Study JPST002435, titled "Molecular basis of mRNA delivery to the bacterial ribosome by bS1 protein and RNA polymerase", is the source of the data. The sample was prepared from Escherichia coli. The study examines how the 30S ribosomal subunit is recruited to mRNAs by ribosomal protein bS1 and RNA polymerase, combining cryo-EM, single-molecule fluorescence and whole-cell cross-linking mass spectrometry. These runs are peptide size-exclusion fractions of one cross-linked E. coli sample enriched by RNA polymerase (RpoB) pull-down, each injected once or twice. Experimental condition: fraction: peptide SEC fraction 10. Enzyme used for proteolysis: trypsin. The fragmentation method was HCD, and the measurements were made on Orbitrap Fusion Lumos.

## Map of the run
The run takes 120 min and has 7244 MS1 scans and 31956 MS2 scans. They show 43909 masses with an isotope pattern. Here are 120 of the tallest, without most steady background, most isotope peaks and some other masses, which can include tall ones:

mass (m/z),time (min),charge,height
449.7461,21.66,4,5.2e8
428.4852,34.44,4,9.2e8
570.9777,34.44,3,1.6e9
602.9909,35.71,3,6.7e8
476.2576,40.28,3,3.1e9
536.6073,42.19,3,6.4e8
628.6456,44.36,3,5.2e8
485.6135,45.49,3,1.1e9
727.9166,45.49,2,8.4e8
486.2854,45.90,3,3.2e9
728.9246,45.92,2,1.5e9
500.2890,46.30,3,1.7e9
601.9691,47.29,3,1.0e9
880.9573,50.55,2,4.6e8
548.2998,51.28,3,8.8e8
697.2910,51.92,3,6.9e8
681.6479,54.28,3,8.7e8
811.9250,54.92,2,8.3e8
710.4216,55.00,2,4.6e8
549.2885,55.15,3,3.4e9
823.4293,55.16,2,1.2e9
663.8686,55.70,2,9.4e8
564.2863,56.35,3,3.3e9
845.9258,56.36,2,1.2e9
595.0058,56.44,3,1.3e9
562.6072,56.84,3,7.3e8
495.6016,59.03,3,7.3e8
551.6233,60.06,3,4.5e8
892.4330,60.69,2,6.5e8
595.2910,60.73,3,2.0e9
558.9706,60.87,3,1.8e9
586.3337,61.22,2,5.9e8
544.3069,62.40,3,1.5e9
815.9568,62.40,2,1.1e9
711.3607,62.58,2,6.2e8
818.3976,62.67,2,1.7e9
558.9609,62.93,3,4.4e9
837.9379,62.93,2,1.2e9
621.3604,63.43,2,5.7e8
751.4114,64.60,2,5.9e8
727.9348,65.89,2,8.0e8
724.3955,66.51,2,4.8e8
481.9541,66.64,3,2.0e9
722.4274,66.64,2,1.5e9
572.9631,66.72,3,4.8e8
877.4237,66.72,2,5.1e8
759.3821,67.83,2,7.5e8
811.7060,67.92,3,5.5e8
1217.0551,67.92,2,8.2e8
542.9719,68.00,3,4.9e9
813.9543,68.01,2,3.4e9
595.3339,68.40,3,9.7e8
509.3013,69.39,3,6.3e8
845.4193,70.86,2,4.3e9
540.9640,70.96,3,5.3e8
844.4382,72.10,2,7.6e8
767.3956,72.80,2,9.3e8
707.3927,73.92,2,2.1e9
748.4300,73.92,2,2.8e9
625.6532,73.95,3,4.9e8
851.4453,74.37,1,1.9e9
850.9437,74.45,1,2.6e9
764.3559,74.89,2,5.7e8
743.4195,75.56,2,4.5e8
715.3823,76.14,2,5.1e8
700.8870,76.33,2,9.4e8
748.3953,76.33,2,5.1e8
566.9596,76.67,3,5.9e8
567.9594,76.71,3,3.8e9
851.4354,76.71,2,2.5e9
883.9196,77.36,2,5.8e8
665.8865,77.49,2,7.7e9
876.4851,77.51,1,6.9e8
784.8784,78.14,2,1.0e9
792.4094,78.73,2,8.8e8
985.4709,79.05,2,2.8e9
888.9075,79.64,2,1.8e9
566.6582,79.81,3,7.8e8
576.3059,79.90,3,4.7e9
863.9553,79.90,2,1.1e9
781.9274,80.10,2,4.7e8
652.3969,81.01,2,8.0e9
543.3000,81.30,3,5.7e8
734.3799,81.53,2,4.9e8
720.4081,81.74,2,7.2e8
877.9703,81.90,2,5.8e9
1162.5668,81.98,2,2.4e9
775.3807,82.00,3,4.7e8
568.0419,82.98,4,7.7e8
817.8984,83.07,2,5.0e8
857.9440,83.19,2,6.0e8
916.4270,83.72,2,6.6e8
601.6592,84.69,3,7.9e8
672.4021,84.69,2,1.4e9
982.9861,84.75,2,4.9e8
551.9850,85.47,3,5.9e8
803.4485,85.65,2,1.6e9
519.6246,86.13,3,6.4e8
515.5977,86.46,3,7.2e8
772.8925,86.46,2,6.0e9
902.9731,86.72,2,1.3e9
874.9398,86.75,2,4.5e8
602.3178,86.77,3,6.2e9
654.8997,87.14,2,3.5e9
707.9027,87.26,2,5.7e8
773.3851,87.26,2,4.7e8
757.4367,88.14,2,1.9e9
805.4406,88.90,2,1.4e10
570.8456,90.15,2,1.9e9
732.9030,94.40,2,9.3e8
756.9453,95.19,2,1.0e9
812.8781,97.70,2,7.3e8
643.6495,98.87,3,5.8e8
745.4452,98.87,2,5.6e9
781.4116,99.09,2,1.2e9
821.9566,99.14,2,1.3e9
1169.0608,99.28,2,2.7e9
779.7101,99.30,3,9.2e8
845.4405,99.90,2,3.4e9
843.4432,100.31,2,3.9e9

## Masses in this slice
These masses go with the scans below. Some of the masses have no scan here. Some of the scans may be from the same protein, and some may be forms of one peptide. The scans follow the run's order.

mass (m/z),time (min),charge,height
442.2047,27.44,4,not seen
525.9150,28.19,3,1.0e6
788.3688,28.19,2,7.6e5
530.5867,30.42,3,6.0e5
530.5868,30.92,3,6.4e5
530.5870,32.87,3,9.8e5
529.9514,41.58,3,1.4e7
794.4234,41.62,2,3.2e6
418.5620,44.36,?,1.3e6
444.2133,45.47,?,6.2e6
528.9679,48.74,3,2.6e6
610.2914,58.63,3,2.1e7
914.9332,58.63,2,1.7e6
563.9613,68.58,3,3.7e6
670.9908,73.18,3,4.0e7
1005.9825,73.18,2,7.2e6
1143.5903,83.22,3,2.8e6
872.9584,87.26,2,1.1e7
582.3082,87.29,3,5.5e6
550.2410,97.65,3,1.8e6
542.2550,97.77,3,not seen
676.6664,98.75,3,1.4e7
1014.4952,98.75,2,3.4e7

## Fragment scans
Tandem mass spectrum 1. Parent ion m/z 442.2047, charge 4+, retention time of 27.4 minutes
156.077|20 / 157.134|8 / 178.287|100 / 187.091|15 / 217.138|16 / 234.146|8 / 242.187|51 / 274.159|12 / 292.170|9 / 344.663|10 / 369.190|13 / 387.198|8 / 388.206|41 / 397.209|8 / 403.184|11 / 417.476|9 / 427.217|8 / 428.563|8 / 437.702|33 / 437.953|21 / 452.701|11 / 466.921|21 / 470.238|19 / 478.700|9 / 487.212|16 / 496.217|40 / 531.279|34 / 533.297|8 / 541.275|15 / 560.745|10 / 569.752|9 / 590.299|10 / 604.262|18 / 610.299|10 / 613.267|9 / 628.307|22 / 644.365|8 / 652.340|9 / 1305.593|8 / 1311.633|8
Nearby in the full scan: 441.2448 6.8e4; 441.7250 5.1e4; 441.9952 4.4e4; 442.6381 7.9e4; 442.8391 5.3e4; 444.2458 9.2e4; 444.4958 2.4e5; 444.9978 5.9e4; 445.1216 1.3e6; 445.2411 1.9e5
Leading candidate: LHHANDTDSFSATNVH
ID confidence: 99%
Runners-up: none
Protein: Mlc titration factor A (mtfA, Q8X8V8)
Assignments:
388.21  b3
496.22  b9^2
437.70  precursor-H2O^4
628.31  y6
437.95  precursor-H2O^4 M+1
156.08  y1
470.24  y4
604.26  b11-H2O^2
487.21  b9-H2O^2
541.28  y5
369.19  y3
452.70  b8^2
344.66  b6^2
560.75  b10-H2O^2
610.30  y6-H2O
613.27  b11^2
569.75  b10^2

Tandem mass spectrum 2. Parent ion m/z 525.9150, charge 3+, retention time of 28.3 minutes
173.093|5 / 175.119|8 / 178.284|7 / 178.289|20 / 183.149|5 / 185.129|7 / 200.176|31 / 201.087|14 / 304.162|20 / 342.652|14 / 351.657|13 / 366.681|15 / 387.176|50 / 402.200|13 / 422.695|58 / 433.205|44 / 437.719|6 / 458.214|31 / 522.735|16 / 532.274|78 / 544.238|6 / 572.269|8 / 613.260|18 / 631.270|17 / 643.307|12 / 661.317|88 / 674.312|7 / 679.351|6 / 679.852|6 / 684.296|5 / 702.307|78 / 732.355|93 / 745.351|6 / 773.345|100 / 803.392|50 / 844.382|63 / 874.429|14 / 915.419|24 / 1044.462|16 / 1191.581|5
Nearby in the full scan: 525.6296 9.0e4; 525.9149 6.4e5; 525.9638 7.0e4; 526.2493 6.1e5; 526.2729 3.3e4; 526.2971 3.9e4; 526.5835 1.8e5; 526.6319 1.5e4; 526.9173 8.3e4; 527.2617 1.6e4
Leading candidate: REEESAAAAEVEER
ID confidence: 99%
Runners-up: none
Protein: DNA-binding protein H-NS (hns, P0ACG0)
Assignments:
773.35  b7
732.36  y6
661.32  y5
532.27  y4
702.31  b6
844.38  b8
422.70  b8^2
387.18  b7^2
803.39  y7
433.21  y3
458.21  b9^2
915.42  b9
304.16  y2
613.26  b5-H2O
631.27  b5
522.74  b10^2
1044.46  b10
366.68  y6^2
874.43  y8
342.65  b6-H2O^2
201.09  internal AE
351.66  b6^2
402.20  y7^2
643.31  y5-H2O
175.12  y1
572.27  b11^2
674.31  a6
544.24  b4
745.35  a7
437.72  y8^2
173.09  internal AE-CO
684.30  b6-H2O

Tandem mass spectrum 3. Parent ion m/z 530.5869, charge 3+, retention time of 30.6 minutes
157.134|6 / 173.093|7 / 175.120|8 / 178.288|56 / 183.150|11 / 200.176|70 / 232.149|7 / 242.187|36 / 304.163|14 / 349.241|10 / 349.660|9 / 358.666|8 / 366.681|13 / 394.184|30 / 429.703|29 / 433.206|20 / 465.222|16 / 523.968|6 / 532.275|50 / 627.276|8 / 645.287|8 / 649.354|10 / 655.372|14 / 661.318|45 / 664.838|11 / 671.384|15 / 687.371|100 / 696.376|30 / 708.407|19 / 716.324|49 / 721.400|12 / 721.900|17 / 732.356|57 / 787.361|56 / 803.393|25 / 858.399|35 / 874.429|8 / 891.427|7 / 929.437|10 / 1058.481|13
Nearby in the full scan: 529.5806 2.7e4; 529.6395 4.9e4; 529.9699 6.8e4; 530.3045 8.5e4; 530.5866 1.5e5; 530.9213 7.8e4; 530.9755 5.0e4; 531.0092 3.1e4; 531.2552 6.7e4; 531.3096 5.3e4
Leading candidate: RE(+14.02)EESAAAAEVEER
ID confidence: 25%
Runners-up: REE(+14.02)ESAAAAEVEER (25%); REEE(+14.02)SAAAAEVEER (25%); R(+14.02)EEESAAAAEVEER (15%)
Protein: DNA-binding protein H-NS (hns, P0ACG0)
Assignments for the first candidate:
732.36  y6
787.36  b7
532.28  y4
716.32  b6
661.32  y5
858.40  b8
394.18  b7^2
429.70  b8^2
803.39  y7
433.21  y3
465.22  b9^2
304.16  y2
1058.48  b10
366.68  y6^2
929.44  b9
349.66  b6-H2O^2
874.43  y8
645.29  b5
627.28  b5-H2O
358.67  b6^2
175.12  y1

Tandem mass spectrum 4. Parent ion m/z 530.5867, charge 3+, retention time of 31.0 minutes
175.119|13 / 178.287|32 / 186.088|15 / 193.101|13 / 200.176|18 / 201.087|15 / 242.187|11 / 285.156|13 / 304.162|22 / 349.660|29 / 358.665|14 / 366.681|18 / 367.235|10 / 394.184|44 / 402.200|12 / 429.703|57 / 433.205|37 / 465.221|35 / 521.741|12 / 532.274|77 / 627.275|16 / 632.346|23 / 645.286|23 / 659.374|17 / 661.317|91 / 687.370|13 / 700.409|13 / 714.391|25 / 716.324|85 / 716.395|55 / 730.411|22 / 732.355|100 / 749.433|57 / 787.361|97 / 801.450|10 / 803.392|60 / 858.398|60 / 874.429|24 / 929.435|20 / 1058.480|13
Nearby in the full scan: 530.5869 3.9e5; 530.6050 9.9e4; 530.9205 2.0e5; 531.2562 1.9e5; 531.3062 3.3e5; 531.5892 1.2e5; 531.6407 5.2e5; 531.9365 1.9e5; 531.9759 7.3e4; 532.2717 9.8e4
Leading candidate: REE(+14.02)ESAAAAEVEER
ID confidence: 25%
Runners-up: REEE(+14.02)SAAAAEVEER (25%); RE(+14.02)EESAAAAEVEER (25%); R(+14.02)EEESAAAAEVEER (15%)
Protein: DNA-binding protein H-NS (hns, P0ACG0)
Assignments for the first candidate:
732.36  y6
787.36  b7
661.32  y5
716.32  b6
532.27  y4
858.40  b8
803.39  y7
429.70  b8^2
394.18  b7^2
433.21  y3
465.22  b9^2
349.66  b6-H2O^2
874.43  y8
645.29  b5
304.16  y2
929.44  b9
366.68  y6^2
627.28  b5-H2O
201.09  internal AE
358.67  b6^2
175.12  y1
1058.48  b10
285.16  internal AAAA
402.20  y7^2

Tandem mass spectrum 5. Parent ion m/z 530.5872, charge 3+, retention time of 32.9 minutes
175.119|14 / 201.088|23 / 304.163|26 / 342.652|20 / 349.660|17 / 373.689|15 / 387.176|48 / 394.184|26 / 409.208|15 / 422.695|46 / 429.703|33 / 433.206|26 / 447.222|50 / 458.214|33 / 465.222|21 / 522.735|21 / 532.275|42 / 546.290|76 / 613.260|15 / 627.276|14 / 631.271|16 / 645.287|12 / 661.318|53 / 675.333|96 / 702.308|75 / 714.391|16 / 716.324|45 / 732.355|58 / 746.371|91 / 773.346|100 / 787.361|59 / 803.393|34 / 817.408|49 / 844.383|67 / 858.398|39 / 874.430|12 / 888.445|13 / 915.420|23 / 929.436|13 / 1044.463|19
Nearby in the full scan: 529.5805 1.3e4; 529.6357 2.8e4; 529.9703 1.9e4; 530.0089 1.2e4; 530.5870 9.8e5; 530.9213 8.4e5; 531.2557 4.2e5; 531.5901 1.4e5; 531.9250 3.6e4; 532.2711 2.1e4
Compared with scan 2, this peptide measures about 14.02 Da heavier. The peaks in common include that scan's b8, b8^2, b9, b9^2, b10, b10^2, y1 and y2. Moved by the same mass, divided by the ion's charge: that scan's y3 to 447.22, y4 to 546.29, y5 to 675.33, y6 to 746.37, y6^2 to 373.69.
Leading candidate: REEESAAAAEVE(+14.02)ER
ID confidence: 75%
Runners-up: REEESAAAAEVEE(+14.02)R (10%)
Protein: DNA-binding protein H-NS (hns, P0ACG0)
Assignments for the first candidate:
773.35  b7
675.33  y5
746.37  y6
546.29  y4
702.31  b6
844.38  b8
447.22  y3
817.41  y7
387.18  b7^2
422.70  b8^2
458.21  b9^2
304.16  y2
915.42  b9
201.09  internal AE
522.74  b10^2
342.65  b6-H2O^2
1044.46  b10
631.27  b5
373.69  y6^2
409.21  y7^2
613.26  b5-H2O
175.12  y1
888.45  y8

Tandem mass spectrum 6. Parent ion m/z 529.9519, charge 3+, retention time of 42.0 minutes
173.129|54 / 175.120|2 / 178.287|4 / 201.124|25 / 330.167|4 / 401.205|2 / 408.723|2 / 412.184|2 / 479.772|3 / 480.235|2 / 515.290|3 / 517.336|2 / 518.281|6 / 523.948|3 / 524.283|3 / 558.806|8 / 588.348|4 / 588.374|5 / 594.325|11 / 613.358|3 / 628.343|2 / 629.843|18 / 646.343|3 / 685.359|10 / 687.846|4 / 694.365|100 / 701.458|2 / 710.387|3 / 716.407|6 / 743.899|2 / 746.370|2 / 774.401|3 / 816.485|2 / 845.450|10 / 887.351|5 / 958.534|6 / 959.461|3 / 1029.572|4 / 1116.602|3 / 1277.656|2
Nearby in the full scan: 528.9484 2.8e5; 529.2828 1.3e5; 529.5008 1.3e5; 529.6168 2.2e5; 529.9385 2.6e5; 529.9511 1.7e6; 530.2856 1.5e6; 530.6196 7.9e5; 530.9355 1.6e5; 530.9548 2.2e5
Leading candidate: TVEAASALEQGDLKR
ID confidence: 99%
Runners-up: none
Protein: Galactokinase (galK, P0A6T4)
Assignments:
694.37  y13^2
173.13  a2
201.12  b2
629.84  y12^2
594.33  y11^2
845.45  y7
685.36  y13-H2O^2
558.81  y10^2
958.53  y8
716.41  y6
588.35  y5
330.17  b3
1029.57  y9
515.29  y9^2
524.28  precursor-H2O^3 M+1
1116.60  y10
479.77  y8^2
523.95  precursor-H2O^3
743.90  y14^2
175.12  y1
401.21  b4

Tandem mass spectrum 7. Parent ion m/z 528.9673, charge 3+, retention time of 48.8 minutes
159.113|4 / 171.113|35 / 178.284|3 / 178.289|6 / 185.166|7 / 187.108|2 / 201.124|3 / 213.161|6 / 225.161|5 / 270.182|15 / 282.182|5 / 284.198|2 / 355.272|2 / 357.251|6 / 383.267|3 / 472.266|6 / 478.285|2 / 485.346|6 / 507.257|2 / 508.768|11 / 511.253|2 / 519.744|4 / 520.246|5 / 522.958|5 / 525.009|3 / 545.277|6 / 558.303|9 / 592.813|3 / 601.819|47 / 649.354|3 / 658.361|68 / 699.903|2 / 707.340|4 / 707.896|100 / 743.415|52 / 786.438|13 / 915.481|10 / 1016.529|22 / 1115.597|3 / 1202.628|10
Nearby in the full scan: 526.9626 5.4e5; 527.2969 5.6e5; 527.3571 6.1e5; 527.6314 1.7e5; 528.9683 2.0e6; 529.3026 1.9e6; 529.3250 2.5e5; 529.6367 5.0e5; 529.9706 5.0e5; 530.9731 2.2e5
Leading candidate: VAVLSVTEGEDKPLK
ID confidence: 99%
Runners-up: none
Protein: Hydrogenase maturation factor HypB (hypB, P0AAN3)
Assignments:
707.90  y13^2
658.36  y12^2
743.42  y14^2
601.82  y11^2
171.11  b2
1016.53  y9
270.18  b3
786.44  y7
508.77  y9^2
1202.63  y11
915.48  y8
558.30  y10^2
185.17  internal VL-CO
485.35  y4
357.25  y3
472.27  y13^3
213.16  internal VL
159.11  internal SV-CO
1115.60  y10
201.12  internal LS
649.35  y12-H2O^2
383.27  b4
592.81  y11-H2O^2
187.11  internal SV
284.20  internal AVL
355.27  a4

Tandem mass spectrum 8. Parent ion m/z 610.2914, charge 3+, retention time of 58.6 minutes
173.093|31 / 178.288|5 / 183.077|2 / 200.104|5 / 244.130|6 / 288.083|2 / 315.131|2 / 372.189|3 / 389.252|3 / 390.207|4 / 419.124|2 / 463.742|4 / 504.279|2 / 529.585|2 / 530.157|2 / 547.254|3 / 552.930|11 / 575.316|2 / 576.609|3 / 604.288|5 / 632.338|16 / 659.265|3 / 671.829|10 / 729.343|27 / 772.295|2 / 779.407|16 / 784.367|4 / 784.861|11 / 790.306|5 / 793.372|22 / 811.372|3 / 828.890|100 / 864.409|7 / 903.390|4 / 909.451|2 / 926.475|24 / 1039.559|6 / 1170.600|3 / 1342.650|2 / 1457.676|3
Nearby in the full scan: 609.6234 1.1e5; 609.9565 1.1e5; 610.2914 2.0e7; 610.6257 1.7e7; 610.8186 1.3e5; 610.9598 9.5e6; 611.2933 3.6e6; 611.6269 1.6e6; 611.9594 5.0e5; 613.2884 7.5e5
Leading candidate: TAAQDGDMIFFGADNKK
ID confidence: 99%
Runners-up: none
Protein: Aspartate--tRNA ligase (aspS, Q8XCI7)
Assignments:
828.89  y15^2
173.09  b2
729.34  y13^2
926.48  y8
793.37  y14^2
779.41  y7
632.34  y6
552.93  y15^3
784.86  y14-NH3^2
671.83  y12^2
864.41  y16^2
244.13  b3
1039.56  y9
790.31  b8
200.10  internal AQ
604.29  precursor-H2O^3
903.39  b9
784.37  y14-H2O^2
463.74  y8^2
390.21  y7^2
1170.60  y10
1457.68  y13
389.25  y3
372.19  b4
659.27  b7
576.61  y16^3
288.08  internal DGD
575.32  y5
419.12  internal DGDM
504.28  y4
1342.65  y12
315.13  internal AQD
772.30  b8-H2O
909.45  y8-NH3

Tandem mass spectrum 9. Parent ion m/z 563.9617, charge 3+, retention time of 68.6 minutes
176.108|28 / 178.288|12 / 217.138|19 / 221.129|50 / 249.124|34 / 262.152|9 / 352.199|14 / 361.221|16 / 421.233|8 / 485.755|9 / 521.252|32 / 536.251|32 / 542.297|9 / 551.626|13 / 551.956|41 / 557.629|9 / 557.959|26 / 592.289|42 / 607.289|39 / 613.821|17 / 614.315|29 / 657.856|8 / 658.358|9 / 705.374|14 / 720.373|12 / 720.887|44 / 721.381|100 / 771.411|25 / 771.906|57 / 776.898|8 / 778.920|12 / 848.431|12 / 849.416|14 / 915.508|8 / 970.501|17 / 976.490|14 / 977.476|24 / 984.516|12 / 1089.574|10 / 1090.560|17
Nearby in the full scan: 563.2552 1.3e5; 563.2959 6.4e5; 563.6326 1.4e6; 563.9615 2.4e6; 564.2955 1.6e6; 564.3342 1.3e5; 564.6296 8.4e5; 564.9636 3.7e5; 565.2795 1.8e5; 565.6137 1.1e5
Leading candidate: MLEVEIDVLDKNNR at M+2
ID confidence: 40%
Runners-up: GTLTQPGKNSPYRDR (5%)
Protein: Hydrogenase maturation factor HypB (hypB, P0AAN3), if the peptide is right
Assignments for the first candidate:
557.96  precursor-NH3^3 M+1
217.14  a2
778.92  y13^2
557.63  precursor-NH3^3
658.36  y11^2 M+1
657.86  y11^2
421.23  y7-NH3^2

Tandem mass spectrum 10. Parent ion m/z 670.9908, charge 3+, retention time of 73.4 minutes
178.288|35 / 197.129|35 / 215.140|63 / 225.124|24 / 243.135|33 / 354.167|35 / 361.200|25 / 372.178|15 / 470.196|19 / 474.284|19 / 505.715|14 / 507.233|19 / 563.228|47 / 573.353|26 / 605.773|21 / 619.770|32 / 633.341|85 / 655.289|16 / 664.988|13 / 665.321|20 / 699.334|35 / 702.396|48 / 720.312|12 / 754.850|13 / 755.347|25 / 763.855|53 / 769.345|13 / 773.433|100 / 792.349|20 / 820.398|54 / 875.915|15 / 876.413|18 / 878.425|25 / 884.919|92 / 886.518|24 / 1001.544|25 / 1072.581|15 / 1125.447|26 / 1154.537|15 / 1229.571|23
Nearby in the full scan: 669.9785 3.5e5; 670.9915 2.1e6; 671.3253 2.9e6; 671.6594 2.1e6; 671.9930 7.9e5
Leading candidate: SGHPGAPMGM(+15.99)ADIAEVLWR
ID confidence: 95%
Runners-up: none
Protein: Transketolase 1 (tktA, P27302)
Assignments:
773.43  y6
702.40  y5
563.23  b12^2
619.77  b13^2
1125.45  b12
573.35  y4
1001.54  y8
361.20  y2
886.52  y7
665.32  precursor-NH3^3
792.35  b9
474.28  y3
470.20  b10^2
507.23  b6
655.29  b14^2
1072.58  y9
505.72  b11^2
664.99  precursor-H2O^3
769.35  b16^2
Likely co-fragmented peptide: EIELEDKFENMGAQMVK (3+), giving b2 243.14, b3 372.18, y6 633.34, y8 878.43, y10 1154.54

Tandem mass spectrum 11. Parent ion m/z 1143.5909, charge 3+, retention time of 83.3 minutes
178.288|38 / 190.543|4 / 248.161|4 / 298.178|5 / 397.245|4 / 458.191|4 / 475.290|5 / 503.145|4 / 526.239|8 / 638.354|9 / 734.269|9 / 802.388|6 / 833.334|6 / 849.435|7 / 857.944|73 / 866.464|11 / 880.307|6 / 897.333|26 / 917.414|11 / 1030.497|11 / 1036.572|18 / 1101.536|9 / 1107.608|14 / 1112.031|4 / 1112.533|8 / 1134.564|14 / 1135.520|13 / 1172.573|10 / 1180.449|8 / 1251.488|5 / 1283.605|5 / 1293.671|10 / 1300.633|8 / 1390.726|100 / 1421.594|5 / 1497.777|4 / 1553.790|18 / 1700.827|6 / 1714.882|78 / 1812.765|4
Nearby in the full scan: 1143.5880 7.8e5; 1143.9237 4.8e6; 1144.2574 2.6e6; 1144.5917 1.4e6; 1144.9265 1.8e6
Leading candidate: unknown

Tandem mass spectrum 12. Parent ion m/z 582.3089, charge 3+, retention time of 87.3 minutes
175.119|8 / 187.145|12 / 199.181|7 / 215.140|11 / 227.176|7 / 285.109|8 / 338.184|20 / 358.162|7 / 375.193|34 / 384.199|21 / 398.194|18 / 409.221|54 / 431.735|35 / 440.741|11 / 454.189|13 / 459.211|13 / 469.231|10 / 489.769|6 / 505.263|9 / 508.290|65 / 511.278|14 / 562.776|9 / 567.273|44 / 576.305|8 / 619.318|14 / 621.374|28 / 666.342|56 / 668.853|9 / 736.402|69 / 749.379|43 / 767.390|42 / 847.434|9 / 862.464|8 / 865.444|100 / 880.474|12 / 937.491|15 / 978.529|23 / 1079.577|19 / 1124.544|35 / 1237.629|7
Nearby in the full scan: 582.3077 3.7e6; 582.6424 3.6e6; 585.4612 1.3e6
Leading candidate: HNMALVTIEDLVAYR
ID confidence: 99%
Runners-up: none
Protein: 3,4-dihydroxy-2-butanone 4-phosphate synthase (ribB, P0A7J1)
Assignments:
865.44  y7
736.40  y6
508.29  y4
666.34  b6
409.22  y3
567.27  b5
749.38  b7-H2O
767.39  b7
431.74  b8-H2O^2
1124.54  b10
375.19  b7-H2O^2
621.37  y5
978.53  y8
384.20  b7^2
338.18  y2
1079.58  y9
619.32  b11^2
454.19  b4
459.21  internal TIED
187.15  internal TI-CO
880.47  b8
215.14  internal TI
440.74  b8^2
668.85  b12^2
847.43  y7-H2O
505.26  b9^2
562.78  b10^2
576.31  precursor-H2O^3
175.12  y1
862.46  b8-H2O
1237.63  b11
358.16  internal IED
489.77  y8^2

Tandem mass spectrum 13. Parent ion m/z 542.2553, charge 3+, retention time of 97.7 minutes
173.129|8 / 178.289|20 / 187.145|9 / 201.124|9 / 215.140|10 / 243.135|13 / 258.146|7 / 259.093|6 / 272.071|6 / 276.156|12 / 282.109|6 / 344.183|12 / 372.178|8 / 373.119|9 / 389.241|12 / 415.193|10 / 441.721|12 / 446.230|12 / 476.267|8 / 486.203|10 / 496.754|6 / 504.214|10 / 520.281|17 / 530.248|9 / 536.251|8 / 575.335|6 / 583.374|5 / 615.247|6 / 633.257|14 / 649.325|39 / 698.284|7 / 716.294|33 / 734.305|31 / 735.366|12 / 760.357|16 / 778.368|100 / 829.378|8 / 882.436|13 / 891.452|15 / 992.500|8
Leading candidate: EC(+57.02)TLETLEEMLEK
ID confidence: 99%
Runners-up: none
Protein: DNA-binding protein H-NS (hns, P0ACG0)
Assignments:
778.37  y6
649.33  y5
716.29  b6-H2O
734.31  b6
520.28  y4
760.36  y6-H2O
891.45  y7
633.26  b5
243.14  internal LE
276.16  y2
446.23  y7^2
389.24  y3
344.18  internal TLE
215.14  internal TL
486.20  b4-H2O
504.21  b4
373.12  b3-H2O
187.15  internal TL-CO
992.50  y8
372.18  internal LEE
536.25  precursor-H2O^3
829.38  b7-H2O
258.15  y2-H2O
615.25  b5-H2O
259.09  internal EE
272.07  b2-H2O
496.75  y8^2

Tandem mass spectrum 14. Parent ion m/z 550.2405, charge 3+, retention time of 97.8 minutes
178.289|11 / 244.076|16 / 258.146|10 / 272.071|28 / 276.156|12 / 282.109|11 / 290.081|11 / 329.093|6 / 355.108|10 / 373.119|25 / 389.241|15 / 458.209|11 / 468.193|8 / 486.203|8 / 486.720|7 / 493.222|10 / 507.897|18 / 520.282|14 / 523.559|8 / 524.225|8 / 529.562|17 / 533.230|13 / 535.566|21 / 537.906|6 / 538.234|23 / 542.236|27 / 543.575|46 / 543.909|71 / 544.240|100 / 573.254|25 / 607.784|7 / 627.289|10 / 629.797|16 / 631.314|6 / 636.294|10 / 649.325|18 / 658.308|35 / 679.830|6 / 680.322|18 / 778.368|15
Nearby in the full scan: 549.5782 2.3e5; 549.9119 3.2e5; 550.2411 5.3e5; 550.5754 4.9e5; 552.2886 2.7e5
Compared with scan 13, the neutral mass is about 23.96 Da heavier. Recurring here: that scan's y2, y3, y4, y5 and y6.
Leading candidate: EC(+57.02)TLETLEEMLEK, carrying an aluminium ion in place of three protons (+23.958 Da) at an undetermined site
ID confidence: 90%
Runners-up: none
Protein: DNA-binding protein H-NS (hns, P0ACG0)
Assignments:
544.24  precursor-H2O^3
272.07  b2-H2O
373.12  b3-H2O
573.25  y9^2
680.32  y11^2
649.33  y5
629.80  y10^2
778.37  y6
389.24  y3
520.28  y4
276.16  y2
290.08  b2
258.15  y2-H2O
486.20  b4-H2O
631.31  y5-H2O

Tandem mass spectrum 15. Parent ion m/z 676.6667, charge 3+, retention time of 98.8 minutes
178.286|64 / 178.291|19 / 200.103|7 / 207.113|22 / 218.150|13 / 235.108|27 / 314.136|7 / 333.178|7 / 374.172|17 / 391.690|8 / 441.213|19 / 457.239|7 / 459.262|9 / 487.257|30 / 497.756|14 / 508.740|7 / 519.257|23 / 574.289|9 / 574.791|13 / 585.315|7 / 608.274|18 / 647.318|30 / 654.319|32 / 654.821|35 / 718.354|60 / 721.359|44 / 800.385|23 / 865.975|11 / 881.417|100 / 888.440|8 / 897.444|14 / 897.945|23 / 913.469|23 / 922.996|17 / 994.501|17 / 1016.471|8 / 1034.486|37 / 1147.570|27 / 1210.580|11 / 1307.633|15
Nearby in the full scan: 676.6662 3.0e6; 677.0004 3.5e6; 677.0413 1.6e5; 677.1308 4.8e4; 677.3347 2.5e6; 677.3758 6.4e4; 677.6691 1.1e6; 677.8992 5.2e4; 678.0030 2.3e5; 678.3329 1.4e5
Leading candidate: YAPFEIPSEIYAQWDAK
ID confidence: 99%
Runners-up: none
Protein: Transketolase 1 (tktA, P27302)
Assignments:
881.42  y7
718.35  y6
721.36  b6
1034.49  b9
654.82  y11^2 M+1
654.32  y11^2
647.32  y5
487.26  internal PFEI
1147.57  b10
235.11  b2
897.95  y15^2 M+1
519.26  y4
207.11  a2
441.21  y7^2
608.27  b5
374.17  internal PFE
994.50  y8
1307.63  y11
897.44  y15^2
497.76  y8^2
218.15  y2
1210.58  y10
888.44  y15-H2O^2
1016.47  b9-H2O
200.10  internal AQ
314.14  internal PSE
333.18  y3

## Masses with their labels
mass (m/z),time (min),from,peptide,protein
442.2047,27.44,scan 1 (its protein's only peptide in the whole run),LHHANDTDSFSATNVH,mtfA (rests on one peptide)
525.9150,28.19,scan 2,REEESAAAAEVEER,hns
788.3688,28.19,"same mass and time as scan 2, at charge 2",REEESAAAAEVEER,hns
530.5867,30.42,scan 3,RE(+14.02)EESAAAAEVEER (site uncertain),hns
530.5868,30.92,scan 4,REE(+14.02)ESAAAAEVEER (site uncertain),hns
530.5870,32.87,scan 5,REEESAAAAEVE(+14.02)ER (site uncertain),hns
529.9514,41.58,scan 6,TVEAASALEQGDLKR,galK
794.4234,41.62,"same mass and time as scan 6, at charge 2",TVEAASALEQGDLKR,galK
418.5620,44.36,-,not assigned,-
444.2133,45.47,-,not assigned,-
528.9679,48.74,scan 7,VAVLSVTEGEDKPLK,hypB
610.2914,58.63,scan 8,TAAQDGDMIFFGADNKK,aspS
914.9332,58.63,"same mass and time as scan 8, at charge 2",TAAQDGDMIFFGADNKK,aspS
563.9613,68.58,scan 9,MLEVEIDVLDKNNR at M+2 (only a guess),"hypB, if the peptide is right"
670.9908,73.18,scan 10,SGHPGAPMGM(+15.99)ADIAEVLWR,tktA
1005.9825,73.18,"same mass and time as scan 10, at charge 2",SGHPGAPMGM(+15.99)ADIAEVLWR,tktA
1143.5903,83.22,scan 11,not assigned,-
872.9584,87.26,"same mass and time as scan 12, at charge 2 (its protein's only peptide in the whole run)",HNMALVTIEDLVAYR,ribB (rests on one peptide)
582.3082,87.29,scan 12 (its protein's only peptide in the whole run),HNMALVTIEDLVAYR,ribB (rests on one peptide)
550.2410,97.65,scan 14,EC(+57.02)TLETLEEMLEK with an aluminium ion in place of three protons (+23.958 Da) (unlocalised),hns
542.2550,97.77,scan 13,EC(+57.02)TLETLEEMLEK,hns
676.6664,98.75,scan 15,YAPFEIPSEIYAQWDAK,tktA
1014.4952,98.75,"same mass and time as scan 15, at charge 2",YAPFEIPSEIYAQWDAK,tktA

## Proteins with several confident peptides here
- Scans 2, 3, 4, 5, 13 and 14: 2 peptides of DNA-binding protein H-NS (hns, P0ACG0). These scans cover residues 20-32 and 41-54 of its 137 residues.
- Scans 10 and 15: 2 peptides of Transketolase 1 (tktA, P27302). These scans cover residues 24-42 and 281-297 of its 663 residues.